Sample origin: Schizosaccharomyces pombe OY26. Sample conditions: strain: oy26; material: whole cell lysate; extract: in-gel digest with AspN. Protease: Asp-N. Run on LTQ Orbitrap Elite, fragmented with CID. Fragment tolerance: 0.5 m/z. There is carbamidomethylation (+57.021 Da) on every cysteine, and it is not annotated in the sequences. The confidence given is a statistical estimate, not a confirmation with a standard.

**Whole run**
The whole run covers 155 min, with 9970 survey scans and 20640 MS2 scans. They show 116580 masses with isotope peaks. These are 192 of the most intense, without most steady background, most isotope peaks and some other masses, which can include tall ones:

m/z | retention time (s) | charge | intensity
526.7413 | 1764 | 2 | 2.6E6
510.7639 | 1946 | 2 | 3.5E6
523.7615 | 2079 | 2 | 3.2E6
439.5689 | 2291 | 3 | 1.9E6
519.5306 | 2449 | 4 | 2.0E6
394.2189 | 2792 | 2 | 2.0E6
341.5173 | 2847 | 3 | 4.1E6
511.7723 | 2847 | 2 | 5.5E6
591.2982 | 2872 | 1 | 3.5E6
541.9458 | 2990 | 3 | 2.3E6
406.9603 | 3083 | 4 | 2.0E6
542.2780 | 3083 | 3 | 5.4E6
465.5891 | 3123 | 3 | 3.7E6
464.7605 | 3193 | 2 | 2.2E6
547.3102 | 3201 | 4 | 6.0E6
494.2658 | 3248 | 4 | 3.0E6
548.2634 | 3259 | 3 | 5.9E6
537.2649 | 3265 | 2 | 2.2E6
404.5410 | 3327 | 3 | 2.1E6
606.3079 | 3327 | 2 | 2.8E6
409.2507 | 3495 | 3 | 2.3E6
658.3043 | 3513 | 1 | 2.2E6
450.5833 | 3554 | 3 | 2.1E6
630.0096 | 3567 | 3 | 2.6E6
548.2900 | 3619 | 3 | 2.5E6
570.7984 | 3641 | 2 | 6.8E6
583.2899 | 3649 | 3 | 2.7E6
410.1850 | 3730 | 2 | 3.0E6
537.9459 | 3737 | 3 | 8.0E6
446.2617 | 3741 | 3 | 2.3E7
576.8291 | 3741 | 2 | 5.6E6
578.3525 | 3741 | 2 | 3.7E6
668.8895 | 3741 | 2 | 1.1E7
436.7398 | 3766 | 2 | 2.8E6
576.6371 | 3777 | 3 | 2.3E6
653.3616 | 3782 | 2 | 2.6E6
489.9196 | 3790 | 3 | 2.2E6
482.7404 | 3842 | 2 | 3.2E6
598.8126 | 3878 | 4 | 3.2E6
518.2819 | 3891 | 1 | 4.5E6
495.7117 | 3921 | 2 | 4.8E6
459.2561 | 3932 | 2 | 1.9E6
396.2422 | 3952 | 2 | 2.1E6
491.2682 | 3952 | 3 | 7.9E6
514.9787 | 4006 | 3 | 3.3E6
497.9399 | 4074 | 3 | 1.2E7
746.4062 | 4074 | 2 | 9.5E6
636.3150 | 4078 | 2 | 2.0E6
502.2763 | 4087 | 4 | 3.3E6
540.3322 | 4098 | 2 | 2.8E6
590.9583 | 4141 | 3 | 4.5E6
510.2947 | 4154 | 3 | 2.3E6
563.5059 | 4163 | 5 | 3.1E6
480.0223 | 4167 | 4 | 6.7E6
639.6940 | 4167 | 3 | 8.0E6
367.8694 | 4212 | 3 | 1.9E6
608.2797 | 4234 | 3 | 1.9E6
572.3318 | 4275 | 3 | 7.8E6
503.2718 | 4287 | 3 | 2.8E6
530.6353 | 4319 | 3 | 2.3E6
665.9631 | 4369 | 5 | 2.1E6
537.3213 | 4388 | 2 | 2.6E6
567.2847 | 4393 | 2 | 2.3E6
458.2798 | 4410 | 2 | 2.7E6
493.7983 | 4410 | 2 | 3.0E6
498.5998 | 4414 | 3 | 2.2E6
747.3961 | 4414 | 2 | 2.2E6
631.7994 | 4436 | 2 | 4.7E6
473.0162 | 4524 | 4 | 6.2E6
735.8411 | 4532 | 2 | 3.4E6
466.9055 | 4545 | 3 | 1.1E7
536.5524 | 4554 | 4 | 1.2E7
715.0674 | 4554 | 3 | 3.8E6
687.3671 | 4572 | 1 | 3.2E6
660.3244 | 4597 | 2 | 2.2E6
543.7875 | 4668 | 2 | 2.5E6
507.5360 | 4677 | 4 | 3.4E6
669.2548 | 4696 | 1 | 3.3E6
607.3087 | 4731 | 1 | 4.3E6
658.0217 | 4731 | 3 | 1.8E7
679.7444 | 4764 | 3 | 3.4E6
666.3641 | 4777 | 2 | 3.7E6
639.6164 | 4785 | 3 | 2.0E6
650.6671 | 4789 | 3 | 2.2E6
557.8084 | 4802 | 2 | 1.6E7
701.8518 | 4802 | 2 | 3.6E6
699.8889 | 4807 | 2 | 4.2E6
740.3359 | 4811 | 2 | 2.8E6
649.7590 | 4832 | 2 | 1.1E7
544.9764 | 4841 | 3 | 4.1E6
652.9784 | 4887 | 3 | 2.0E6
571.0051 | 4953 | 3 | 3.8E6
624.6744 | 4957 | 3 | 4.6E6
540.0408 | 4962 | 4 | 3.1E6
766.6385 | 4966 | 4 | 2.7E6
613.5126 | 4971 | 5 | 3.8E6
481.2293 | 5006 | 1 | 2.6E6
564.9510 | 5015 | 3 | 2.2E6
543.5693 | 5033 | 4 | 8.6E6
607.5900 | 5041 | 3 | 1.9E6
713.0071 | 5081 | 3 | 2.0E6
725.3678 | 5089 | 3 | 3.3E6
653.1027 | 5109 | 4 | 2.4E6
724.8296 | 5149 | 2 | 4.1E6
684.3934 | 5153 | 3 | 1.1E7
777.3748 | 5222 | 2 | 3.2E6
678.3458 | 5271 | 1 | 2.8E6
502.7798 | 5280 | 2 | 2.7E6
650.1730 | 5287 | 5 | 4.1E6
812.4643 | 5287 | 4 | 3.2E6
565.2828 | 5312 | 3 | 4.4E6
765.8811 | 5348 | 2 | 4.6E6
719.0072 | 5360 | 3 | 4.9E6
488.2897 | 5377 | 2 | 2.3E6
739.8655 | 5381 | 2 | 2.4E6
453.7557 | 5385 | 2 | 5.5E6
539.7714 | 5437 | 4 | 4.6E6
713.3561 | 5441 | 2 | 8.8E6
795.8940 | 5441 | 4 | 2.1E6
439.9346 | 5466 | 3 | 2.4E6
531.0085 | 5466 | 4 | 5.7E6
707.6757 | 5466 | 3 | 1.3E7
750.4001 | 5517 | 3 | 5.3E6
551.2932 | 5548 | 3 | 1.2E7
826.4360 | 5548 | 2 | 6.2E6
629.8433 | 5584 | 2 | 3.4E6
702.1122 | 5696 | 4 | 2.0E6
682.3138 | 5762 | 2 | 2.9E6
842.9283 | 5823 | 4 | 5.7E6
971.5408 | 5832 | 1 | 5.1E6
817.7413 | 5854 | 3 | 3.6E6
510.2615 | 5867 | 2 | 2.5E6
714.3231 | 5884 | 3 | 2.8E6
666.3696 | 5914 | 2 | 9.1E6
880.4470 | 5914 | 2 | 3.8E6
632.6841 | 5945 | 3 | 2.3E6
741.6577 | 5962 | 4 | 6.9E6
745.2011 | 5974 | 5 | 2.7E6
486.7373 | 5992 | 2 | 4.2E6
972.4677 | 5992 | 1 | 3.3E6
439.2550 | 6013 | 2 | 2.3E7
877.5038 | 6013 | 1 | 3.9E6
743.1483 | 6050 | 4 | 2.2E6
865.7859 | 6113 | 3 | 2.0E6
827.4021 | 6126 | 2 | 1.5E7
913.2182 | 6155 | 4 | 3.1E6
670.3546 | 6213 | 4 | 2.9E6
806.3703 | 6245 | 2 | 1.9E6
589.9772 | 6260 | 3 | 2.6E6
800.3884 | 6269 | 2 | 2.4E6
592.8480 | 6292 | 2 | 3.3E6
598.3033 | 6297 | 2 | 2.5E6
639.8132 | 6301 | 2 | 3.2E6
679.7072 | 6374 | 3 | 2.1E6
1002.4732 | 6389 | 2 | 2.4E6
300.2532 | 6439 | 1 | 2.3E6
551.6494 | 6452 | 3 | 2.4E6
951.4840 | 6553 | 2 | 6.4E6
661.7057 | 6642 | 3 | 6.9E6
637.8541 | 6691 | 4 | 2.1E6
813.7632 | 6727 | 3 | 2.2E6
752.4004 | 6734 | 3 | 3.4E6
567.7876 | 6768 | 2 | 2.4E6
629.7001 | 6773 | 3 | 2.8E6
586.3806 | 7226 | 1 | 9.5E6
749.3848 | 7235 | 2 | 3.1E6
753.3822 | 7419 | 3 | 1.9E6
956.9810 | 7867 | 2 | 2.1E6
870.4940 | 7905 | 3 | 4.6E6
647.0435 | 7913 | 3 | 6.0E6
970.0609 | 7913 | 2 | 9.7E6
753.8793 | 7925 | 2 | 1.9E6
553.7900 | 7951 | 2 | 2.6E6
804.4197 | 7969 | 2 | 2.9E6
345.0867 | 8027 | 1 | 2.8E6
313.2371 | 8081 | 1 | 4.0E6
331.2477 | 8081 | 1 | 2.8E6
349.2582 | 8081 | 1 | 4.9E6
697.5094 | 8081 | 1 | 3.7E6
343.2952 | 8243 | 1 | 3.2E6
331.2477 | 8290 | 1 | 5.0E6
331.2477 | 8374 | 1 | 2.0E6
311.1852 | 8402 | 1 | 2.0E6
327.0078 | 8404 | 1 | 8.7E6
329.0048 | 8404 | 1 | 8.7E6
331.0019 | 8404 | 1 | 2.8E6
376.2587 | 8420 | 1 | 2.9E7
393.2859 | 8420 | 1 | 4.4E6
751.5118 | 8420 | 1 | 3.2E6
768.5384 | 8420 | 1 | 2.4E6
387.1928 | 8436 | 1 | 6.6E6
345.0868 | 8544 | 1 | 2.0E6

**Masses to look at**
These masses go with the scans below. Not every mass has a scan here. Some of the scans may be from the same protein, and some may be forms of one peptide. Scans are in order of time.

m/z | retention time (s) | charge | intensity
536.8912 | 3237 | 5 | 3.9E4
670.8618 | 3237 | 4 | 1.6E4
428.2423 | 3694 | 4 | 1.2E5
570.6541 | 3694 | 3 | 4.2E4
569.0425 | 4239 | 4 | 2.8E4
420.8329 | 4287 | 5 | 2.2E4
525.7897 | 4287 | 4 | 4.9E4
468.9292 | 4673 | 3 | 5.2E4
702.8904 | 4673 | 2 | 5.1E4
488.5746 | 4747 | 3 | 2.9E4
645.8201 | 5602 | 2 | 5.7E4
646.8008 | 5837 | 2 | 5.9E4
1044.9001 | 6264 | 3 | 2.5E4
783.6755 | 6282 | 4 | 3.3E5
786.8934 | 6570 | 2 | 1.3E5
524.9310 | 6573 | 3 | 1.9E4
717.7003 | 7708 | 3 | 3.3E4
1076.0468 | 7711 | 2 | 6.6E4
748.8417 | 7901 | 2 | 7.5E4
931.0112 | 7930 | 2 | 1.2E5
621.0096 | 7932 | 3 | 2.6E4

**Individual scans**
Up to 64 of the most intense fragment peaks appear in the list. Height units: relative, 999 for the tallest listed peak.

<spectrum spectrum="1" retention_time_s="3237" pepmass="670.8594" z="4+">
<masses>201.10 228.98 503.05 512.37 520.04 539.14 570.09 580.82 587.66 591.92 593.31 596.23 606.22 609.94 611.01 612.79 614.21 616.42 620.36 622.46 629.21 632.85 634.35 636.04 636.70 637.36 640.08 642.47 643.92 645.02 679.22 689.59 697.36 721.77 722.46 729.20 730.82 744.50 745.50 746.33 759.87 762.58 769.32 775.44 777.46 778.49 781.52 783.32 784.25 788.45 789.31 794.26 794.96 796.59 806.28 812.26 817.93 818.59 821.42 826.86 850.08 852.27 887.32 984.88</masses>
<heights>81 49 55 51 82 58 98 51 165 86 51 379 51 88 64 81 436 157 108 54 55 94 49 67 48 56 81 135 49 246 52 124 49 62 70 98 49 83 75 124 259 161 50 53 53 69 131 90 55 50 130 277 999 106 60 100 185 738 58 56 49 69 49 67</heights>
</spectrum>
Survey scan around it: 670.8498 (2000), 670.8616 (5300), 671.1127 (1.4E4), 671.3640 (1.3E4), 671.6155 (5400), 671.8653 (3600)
Identified fragments:
y5 616.42
y6 744.50
y12²⁺ 689.59
y13²⁺ 746.33
y15²⁺ 852.27
y23³⁺ 818.59
b2 228.98
b12²⁺ 596.23
a2 or y2-H2O 201.10
Hits:
* DIAPTSKGHALVIPKEHAAKMHELS (near certain, 99%)
Protein: Adenosine 5'-monophosphoramidase hnt1 (hnt1, O94586)

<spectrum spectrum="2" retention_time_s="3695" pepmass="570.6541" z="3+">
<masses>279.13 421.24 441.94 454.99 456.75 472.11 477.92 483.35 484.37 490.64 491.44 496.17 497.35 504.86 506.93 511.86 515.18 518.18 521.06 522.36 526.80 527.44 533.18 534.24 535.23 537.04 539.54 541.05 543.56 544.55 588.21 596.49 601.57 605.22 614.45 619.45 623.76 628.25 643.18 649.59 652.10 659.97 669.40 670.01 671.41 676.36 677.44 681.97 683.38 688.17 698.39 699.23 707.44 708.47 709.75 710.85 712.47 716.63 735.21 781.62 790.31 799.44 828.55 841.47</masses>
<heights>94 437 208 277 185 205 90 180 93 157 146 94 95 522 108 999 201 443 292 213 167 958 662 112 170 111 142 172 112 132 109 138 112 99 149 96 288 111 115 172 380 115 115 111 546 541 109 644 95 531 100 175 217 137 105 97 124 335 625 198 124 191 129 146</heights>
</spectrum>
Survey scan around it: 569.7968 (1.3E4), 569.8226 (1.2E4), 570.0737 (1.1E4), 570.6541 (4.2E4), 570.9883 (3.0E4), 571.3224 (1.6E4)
Identified fragments:
y2 279.13
y5 699.23
y6 828.55
y8²⁺ 527.44
y10²⁺ 614.45
y12²⁺ 735.21
y13³⁺ 533.18
b4 483.35
b8²⁺ 441.94
b11²⁺ 652.10
b12²⁺ 716.63
Hits:
* [Acetyl]-AKKLSSPKEYKEFI (near certain, 99%)
Protein: 4-nitrophenylphosphatase (pho2, Q00472)

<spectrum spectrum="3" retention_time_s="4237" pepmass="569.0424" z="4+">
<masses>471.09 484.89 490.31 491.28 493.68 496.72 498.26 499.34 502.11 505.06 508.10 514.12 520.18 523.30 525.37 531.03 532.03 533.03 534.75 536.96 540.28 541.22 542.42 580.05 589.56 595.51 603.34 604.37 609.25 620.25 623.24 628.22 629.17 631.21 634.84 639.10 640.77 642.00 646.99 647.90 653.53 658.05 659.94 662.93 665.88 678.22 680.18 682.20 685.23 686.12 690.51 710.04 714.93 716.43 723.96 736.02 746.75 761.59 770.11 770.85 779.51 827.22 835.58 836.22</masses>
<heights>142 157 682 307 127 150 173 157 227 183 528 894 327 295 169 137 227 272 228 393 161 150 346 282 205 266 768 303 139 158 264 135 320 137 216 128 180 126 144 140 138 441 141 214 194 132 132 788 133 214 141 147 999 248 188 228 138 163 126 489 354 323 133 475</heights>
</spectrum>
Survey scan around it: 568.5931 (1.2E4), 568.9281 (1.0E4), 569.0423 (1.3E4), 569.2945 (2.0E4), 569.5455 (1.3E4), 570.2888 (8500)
Identified fragments:
y4 490.31
y5 603.34
y6 716.43
b13²⁺ 736.02
b14²⁺ 779.51
b14³⁺ 520.18
b15²⁺ 836.22
b17³⁺ 629.17
b19³⁺ 714.93
y4 M+1 491.28
y5 M+1 604.37
Hits:
* DSRHSKNEGFPNTSLITEKL (very likely, 95%)
Protein: Eukaryotic translation initiation factor 4E-2 (tif452, O74743)

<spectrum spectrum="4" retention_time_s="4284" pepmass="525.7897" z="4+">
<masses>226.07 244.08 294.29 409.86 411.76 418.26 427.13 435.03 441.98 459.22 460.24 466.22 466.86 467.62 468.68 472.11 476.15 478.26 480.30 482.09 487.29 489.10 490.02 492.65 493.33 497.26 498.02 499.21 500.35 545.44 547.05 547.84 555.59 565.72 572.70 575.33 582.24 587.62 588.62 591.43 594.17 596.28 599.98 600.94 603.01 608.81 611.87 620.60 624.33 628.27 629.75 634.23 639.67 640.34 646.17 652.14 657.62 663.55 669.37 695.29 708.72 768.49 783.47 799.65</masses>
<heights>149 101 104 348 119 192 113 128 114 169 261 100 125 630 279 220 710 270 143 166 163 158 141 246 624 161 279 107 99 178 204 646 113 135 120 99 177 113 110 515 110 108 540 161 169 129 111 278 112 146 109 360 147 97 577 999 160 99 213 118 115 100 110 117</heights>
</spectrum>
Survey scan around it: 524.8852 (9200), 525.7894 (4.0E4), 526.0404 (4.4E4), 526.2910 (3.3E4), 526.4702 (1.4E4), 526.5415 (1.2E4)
Against scan 2, this peptide measures about 390.19 Da heavier. Shared peaks include that scan's b8²⁺ and b11²⁺. Shifted by that mass: that scan's y2 to 669.37 (y5 here).
Identified fragments:
y2 294.29
y5 669.37
y8²⁺ 545.44
b8²⁺ 441.98
b11²⁺ 652.14
Hits:
* [Acetyl]-AKKLSSPKEYKEFIDKF (near certain, 99%)
Protein: 4-nitrophenylphosphatase (pho2, Q00472)

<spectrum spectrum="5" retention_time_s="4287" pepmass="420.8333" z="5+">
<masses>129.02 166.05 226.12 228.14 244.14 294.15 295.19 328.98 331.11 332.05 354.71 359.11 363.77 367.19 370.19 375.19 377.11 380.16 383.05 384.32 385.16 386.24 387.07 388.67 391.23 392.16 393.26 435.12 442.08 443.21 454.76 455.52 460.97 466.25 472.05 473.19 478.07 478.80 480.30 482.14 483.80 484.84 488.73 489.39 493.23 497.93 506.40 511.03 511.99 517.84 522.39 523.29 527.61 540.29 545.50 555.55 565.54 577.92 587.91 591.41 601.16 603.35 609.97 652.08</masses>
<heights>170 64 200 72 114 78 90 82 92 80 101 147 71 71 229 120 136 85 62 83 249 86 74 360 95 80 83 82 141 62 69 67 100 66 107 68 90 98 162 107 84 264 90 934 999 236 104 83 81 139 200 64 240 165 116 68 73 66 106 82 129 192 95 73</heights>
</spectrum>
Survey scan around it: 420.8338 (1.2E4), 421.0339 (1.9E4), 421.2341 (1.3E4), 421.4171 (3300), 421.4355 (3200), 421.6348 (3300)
The same neutral mass as scan 4, at another charge and at about the same time. The peaks in common include scan 4's b8²⁺, b11²⁺, y2 and y8²⁺.
Identified fragments:
y1 166.05
y2 294.15
y4 522.39
y8²⁺ 545.50
y9²⁺ 609.97
b3 370.19
b8²⁺ 442.08
b9²⁺ 506.40
b10²⁺ 587.91
b11²⁺ 652.08
b4-NH3 466.25
y4 M+1 523.29
Hits:
* [Acetyl]-AKKLSSPKEYKEFIDKF (near certain, 99%)
Protein: 4-nitrophenylphosphatase (pho2, Q00472)

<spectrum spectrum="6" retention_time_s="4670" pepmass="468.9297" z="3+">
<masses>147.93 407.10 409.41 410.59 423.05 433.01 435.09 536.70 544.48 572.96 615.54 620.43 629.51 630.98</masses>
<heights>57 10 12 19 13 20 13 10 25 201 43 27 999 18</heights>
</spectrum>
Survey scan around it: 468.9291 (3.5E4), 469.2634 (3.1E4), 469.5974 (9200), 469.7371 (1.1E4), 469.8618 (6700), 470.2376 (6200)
Identified fragments:
y1 147.93
b10²⁺ 544.48
b11²⁺ 572.96
b12²⁺ 629.51
b12-H2O²⁺ 620.43
Hits:
* DKKVFVLGEAGIE (very likely, 90%)
Protein: 4-nitrophenylphosphatase (pho2, Q00472)

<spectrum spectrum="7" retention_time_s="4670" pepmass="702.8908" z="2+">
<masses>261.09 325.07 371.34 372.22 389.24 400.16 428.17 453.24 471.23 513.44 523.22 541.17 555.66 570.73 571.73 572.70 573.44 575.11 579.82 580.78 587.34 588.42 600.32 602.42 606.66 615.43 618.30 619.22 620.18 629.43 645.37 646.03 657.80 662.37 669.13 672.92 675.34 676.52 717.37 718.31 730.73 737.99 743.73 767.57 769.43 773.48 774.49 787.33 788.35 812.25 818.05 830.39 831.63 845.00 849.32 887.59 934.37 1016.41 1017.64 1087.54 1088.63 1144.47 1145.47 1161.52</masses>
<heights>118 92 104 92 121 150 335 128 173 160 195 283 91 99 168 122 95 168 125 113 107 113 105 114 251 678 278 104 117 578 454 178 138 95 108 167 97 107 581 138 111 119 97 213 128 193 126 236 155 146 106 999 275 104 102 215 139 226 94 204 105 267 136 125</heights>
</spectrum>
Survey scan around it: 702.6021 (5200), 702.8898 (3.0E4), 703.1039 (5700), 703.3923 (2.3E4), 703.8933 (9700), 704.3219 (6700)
Identified fragments:
y2 261.09
y4 389.24
y6 575.11
y8 787.33
y9 934.37
y11 1161.52
y12²⁺ 645.37
b4 471.23
b5 618.30
b6 717.37
b7 830.39
b8 887.59
b9 1016.41
b10 1087.54
b11 1144.47
b12²⁺ 629.43
b4-H2O 453.24
b5-H2O 600.32
b5 M+1 619.22
b6 M+1 718.31
y8 M+1 788.35
b10 M+1 1088.63
b11 M+1 1145.47
Hits:
* DKKVFVLGEAGIE (near certain, 99%)
Protein: 4-nitrophenylphosphatase (pho2, Q00472)

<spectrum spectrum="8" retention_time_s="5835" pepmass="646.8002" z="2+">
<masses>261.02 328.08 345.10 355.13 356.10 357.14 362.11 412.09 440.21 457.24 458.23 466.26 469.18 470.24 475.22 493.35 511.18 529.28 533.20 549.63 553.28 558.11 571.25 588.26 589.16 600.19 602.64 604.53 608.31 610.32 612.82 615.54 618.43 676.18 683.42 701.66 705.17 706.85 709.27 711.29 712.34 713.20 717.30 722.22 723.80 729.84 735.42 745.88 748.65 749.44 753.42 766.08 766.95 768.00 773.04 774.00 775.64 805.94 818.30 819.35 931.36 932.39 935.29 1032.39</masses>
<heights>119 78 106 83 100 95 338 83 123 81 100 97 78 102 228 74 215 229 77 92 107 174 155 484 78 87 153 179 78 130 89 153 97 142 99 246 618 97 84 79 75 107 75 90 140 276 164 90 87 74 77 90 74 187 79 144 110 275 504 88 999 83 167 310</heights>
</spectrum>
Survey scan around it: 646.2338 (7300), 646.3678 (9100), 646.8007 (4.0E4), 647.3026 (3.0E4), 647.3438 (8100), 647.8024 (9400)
Identified fragments:
y2 261.02
y3 362.11
y4 475.22
y5 588.26
y6 735.42
b5 558.11
b6 705.17
b7 818.30
b8 931.36
b9 1032.39
y3-NH3 345.10
y5-NH3 571.25
y6-H2O 717.30
b4-H2O 469.18
y5 M+1 589.16
b7 M+1 819.35
b8 M+1 932.39
Hits:
* DPNCAFLLTNQ (near certain, 99%)
Protein: 4-nitrophenylphosphatase (pho2, Q00472)

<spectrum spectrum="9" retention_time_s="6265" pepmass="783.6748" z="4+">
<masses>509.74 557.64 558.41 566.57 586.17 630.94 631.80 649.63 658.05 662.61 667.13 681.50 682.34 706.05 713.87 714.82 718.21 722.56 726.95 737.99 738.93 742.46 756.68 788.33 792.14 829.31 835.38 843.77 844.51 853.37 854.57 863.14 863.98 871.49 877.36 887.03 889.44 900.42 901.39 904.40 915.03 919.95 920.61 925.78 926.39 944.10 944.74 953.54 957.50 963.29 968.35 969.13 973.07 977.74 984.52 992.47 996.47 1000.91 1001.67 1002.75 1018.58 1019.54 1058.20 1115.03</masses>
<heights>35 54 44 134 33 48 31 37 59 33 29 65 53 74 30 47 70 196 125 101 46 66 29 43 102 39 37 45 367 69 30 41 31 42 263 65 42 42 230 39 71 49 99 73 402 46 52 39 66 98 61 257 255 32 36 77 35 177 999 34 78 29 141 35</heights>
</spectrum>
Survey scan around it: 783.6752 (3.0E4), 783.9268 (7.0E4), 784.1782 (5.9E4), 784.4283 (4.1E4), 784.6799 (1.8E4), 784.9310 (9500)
Identified fragments:
y7 889.44
b8 904.40
b9 1018.58
b10²⁺ 566.57
b9 M+1 1019.54
Hits:
* DIQFAKNSNLGGSLLVLTGVSKEEEILEK (near certain, 99%)
Protein: 4-nitrophenylphosphatase (pho2, Q00472)

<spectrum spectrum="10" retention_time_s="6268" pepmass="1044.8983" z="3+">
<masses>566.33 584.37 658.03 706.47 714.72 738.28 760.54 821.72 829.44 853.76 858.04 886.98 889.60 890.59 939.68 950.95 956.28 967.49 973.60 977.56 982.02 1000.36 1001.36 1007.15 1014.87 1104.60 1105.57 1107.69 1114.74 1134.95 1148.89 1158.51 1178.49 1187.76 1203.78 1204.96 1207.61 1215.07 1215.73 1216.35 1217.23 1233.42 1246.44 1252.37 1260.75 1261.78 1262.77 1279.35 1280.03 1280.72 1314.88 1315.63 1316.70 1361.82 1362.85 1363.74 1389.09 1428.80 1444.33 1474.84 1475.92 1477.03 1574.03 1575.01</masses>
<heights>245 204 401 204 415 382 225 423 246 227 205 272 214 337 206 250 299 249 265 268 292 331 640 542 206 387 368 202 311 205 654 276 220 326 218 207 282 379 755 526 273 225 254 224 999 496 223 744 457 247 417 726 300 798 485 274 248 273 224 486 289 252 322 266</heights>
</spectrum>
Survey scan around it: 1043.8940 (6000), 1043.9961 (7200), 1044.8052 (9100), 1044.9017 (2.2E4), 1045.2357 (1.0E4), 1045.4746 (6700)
Identified fragments:
y6 760.54
y7 889.60
y9 1104.60
y10 1203.78
y11 1260.75
y12 1361.82
y13 1474.84
y14 1574.03
y19²⁺ 1001.36
y21²⁺ 1114.74
y22²⁺ 1158.51
y23²⁺ 1215.07
y24²⁺ 1279.35
y25²⁺ 1314.88
b10²⁺ 566.33
b16²⁺ 829.44
b20²⁺ 1014.87
b19-H2O²⁺ 956.28
b27²⁺ or b14-NH3 1428.80
y10 M+1 1204.96
y11 M+1 1261.78
y12 M+1 1362.85
y13 M+1 1475.92
y14 M+1 1575.01
Hits:
* DIQFAKNSNLGGSLLVLTGVSKEEEILEK at M+1 (near certain, 98%)
Protein: 4-nitrophenylphosphatase (pho2, Q00472)

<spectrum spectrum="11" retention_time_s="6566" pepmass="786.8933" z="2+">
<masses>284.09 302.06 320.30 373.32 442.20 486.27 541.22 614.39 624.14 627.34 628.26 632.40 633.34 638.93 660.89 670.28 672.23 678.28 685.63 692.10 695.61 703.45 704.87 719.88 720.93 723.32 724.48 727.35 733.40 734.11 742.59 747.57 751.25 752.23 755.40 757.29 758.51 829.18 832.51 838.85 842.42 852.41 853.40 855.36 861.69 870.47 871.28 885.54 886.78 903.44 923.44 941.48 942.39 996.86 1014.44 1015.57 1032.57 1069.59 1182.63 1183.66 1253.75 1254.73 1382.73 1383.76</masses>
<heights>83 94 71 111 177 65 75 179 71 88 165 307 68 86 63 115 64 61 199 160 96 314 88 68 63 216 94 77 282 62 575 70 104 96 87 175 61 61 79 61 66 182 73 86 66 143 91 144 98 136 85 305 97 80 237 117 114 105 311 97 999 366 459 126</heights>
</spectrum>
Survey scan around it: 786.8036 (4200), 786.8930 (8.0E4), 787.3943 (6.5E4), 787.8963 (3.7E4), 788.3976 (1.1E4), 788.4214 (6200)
Identified fragments:
y3 320.30
y6 632.40
y7 703.45
y9 903.44
y10 1032.57
b3 442.20
b4 541.22
b5 670.28
b6 757.29
b7 870.47
b8 941.48
b9 1069.59
b10 1182.63
b11 1253.75
b11²⁺ 627.34
b12 1382.73
b12²⁺ 692.10
b13²⁺ 742.59
y5-H2O 486.27
y6-H2O 614.39
y9-H2O 885.54
y12-H2O²⁺ 638.93
b7-H2O 852.41
b8-H2O 923.44
a7 842.42
y6 M+1 633.34
b7 M+1 871.28
b8 M+1 942.39
b10 M+1 1183.66
b11 M+1 1254.73
b12 M+1 1383.76
Hits:
* DYYVESLAKLAETA (near certain, 99%)
Protein: 4-nitrophenylphosphatase (pho2, Q00472)

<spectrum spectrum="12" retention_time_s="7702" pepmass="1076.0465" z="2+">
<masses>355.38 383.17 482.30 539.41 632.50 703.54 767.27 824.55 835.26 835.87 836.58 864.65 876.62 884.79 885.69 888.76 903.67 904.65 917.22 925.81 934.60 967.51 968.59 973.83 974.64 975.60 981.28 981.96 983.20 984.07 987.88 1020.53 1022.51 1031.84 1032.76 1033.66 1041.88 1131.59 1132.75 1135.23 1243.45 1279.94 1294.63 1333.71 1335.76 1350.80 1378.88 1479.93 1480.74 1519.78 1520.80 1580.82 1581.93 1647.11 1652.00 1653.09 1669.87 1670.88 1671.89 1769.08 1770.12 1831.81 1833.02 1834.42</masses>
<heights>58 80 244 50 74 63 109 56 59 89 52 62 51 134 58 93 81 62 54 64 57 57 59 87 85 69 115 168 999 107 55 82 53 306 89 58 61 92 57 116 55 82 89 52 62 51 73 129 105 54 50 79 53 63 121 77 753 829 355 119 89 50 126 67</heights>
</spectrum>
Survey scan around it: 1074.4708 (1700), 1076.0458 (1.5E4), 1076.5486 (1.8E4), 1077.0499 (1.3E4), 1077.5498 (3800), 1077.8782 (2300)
Compared with scan 11, the neutral mass is about 578.31 Da heavier. The peaks in common include that scan's y6, y7 and y9. Moved by the same mass, divided by the ion's charge: that scan's b3 to 1020.53 (b9 here), b6 to 1335.76 (b12 here), b8 to 1519.78 (b14 here), b11 to 1831.81 (b17 here), b12²⁺ to 981.28 (b18²⁺ here).
Identified fragments:
y6 632.50
y7 703.54
y9 903.67
y11 1131.59
y12 1294.63
y15 1669.87
y15²⁺ 835.87
y16 1769.08
y17²⁺ 934.60
y18²⁺ 983.20
b4 383.17
b5 482.30
b9 1020.53
b12 1335.76
b14 1519.78
b17 1831.81
b18²⁺ 981.28
b19²⁺ 1031.84
y15-H2O 1652.00
a4 355.38
y11 M+1 1132.75
b14 M+1 1520.80
y15-H2O M+1 1653.09
y15 M+1 1670.88
y16 M+1 1770.12
Hits:
* DAPVVPDYYVESLAKLAETA (near certain, 99%)
Protein: 4-nitrophenylphosphatase (pho2, Q00472)

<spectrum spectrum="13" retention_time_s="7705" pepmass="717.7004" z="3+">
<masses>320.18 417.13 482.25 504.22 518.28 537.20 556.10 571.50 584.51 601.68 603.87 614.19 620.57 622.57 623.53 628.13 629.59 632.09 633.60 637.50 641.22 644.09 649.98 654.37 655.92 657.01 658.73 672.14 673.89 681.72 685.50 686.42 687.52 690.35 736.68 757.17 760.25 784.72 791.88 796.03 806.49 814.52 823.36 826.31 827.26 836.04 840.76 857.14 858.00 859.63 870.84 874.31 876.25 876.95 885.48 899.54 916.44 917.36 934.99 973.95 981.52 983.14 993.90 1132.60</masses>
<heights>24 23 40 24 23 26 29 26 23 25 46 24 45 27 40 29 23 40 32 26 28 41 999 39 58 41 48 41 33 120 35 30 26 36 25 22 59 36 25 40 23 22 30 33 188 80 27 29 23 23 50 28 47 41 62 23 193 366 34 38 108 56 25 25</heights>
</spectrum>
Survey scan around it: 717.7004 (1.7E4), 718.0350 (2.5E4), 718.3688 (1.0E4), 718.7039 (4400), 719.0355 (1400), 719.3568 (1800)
Identified fragments:
y3 320.18
y5 504.22
y18²⁺ 983.14
b5 482.25
b17²⁺ 916.44
y15-NH3²⁺ 827.26
Hits:
* DAPVVPDYYVESLAKLAETA (very likely, 90%)
Protein: 4-nitrophenylphosphatase (pho2, Q00472)

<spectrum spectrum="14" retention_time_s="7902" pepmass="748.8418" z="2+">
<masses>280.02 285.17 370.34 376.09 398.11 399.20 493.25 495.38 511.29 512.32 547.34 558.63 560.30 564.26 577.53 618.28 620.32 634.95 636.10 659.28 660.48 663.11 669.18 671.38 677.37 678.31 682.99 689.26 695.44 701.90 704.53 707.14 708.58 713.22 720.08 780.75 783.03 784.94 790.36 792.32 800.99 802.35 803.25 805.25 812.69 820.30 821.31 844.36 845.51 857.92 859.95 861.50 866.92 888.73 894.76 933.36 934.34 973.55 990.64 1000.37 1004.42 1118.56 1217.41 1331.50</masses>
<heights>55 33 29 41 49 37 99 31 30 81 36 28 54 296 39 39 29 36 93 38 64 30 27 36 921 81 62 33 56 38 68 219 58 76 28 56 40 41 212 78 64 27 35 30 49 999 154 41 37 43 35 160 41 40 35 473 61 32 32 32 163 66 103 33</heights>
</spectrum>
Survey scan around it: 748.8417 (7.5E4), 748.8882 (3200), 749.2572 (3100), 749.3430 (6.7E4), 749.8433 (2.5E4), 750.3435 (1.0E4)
Identified fragments:
y2 280.02
y4 493.25
y5 564.26
y6 677.37
y7 790.36
y8 861.50
y9 990.64
b3 376.09
b5 636.10
b6 707.14
b7 820.30
b8 933.36
b9 1004.42
b10 1118.56
b11 1217.41
b12 1331.50
y8-NH3 844.36
y9-NH3 973.55
b6-H2O 689.26
b7-H2O 802.35
a7 792.32
y6 M+1 678.31
b7 M+1 821.31
b8 M+1 934.34
Hits:
* DEMMEAIIANVNF (near certain, 99%)
Protein: 4-nitrophenylphosphatase (pho2, Q00472)

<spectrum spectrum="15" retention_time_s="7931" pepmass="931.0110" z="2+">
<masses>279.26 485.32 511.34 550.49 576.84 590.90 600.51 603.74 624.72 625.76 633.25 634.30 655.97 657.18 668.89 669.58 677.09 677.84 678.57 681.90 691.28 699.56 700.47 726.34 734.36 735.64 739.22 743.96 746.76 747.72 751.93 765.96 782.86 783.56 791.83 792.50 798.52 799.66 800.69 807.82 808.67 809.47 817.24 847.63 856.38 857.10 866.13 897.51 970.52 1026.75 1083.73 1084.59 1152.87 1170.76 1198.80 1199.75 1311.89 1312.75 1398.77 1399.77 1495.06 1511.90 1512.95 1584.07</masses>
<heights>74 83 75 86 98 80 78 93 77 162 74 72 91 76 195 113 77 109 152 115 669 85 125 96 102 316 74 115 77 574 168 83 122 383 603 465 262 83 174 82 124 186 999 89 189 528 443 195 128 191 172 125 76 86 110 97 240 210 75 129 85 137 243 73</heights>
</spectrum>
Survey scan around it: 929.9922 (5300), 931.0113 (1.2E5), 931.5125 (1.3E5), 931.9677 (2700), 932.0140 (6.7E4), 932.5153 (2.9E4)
Identified fragments:
y2 279.26
y5 550.49
y7 734.36
y15²⁺ 817.24
b8 897.51
b9 1026.75
b11 1198.80
b12 1311.89
b13 1398.77
b14 1511.90
b7-H2O 808.67
b7-NH3 809.47
b11-H2O²⁺ 590.90
a7 798.52
a11 1170.76
b11 M+1 1199.75
b12 M+1 1312.75
Hits:
* DIPCVKLAETALSLAFL (near certain, 98%)
Protein: Adenosine 5'-monophosphoramidase hnt1 (hnt1, O94586)

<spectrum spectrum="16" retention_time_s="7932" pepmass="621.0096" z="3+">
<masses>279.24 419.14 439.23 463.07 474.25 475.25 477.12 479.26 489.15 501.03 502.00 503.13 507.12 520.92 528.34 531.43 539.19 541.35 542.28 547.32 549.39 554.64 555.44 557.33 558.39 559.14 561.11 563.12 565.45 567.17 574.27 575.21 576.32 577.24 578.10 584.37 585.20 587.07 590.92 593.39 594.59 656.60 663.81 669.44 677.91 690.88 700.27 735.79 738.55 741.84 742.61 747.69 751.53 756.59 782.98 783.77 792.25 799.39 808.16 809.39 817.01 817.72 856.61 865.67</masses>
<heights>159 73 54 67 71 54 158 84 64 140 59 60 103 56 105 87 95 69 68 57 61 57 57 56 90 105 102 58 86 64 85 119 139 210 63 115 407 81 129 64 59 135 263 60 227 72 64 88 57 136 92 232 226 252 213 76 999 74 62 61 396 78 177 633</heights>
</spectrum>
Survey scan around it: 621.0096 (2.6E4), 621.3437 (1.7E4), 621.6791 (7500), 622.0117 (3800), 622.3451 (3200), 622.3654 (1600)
Identified fragments:
y2 279.24
y15²⁺ 817.01
b5 585.20
b12²⁺ 656.60
b14²⁺ 756.59
b15²⁺ 792.25
b16²⁺ 865.67
b11-H2O²⁺ 590.92
b14-H2O²⁺ 747.69
b15-H2O²⁺ 782.98
b16-H2O²⁺ 856.61
Hits:
* DIPCVKLAETALSLAFL (near certain, 99%)
Protein: Adenosine 5'-monophosphoramidase hnt1 (hnt1, O94586)

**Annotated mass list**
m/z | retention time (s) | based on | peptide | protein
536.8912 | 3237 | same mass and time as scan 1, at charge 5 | DIAPTSKGHALVIPKEHAAKMHELS | hnt1
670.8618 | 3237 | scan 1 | DIAPTSKGHALVIPKEHAAKMHELS | hnt1
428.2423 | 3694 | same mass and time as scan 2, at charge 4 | [Acetyl]-AKKLSSPKEYKEFI | pho2
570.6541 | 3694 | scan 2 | [Acetyl]-AKKLSSPKEYKEFI | pho2
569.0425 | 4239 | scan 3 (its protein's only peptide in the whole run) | DSRHSKNEGFPNTSLITEKL | tif452 (rests on one peptide)
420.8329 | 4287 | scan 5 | [Acetyl]-AKKLSSPKEYKEFIDKF | pho2
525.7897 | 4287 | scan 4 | [Acetyl]-AKKLSSPKEYKEFIDKF | pho2
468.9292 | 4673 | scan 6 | DKKVFVLGEAGIE | pho2
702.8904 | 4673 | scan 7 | DKKVFVLGEAGIE | pho2
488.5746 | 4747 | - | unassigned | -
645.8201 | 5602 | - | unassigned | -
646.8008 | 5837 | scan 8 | DPNCAFLLTNQ | pho2
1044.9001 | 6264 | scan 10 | DIQFAKNSNLGGSLLVLTGVSKEEEILEK at M+1 | pho2
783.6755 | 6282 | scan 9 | DIQFAKNSNLGGSLLVLTGVSKEEEILEK | pho2
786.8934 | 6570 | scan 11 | DYYVESLAKLAETA | pho2
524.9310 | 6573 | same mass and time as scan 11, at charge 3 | DYYVESLAKLAETA | pho2
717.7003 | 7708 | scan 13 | DAPVVPDYYVESLAKLAETA | pho2
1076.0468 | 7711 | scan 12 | DAPVVPDYYVESLAKLAETA | pho2
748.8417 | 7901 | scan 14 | DEMMEAIIANVNF | pho2
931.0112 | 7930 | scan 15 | DIPCVKLAETALSLAFL | hnt1
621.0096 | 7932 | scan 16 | DIPCVKLAETALSLAFL | hnt1

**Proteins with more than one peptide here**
- Scans 1, 15 and 16: 2 peptides of Adenosine 5'-monophosphoramidase hnt1 (hnt1, O94586). These scans cover residues 12-53 of its 133 residues.
- Scans 2, 4, 5, 6, 7, 8, 9, 10, 11, 12, 13 and 14: 8 peptides of 4-nitrophenylphosphatase (pho2, Q00472). These scans cover residues 2-18, 103-115, 176-186, 223-235 and 250-298 of its 298 residues.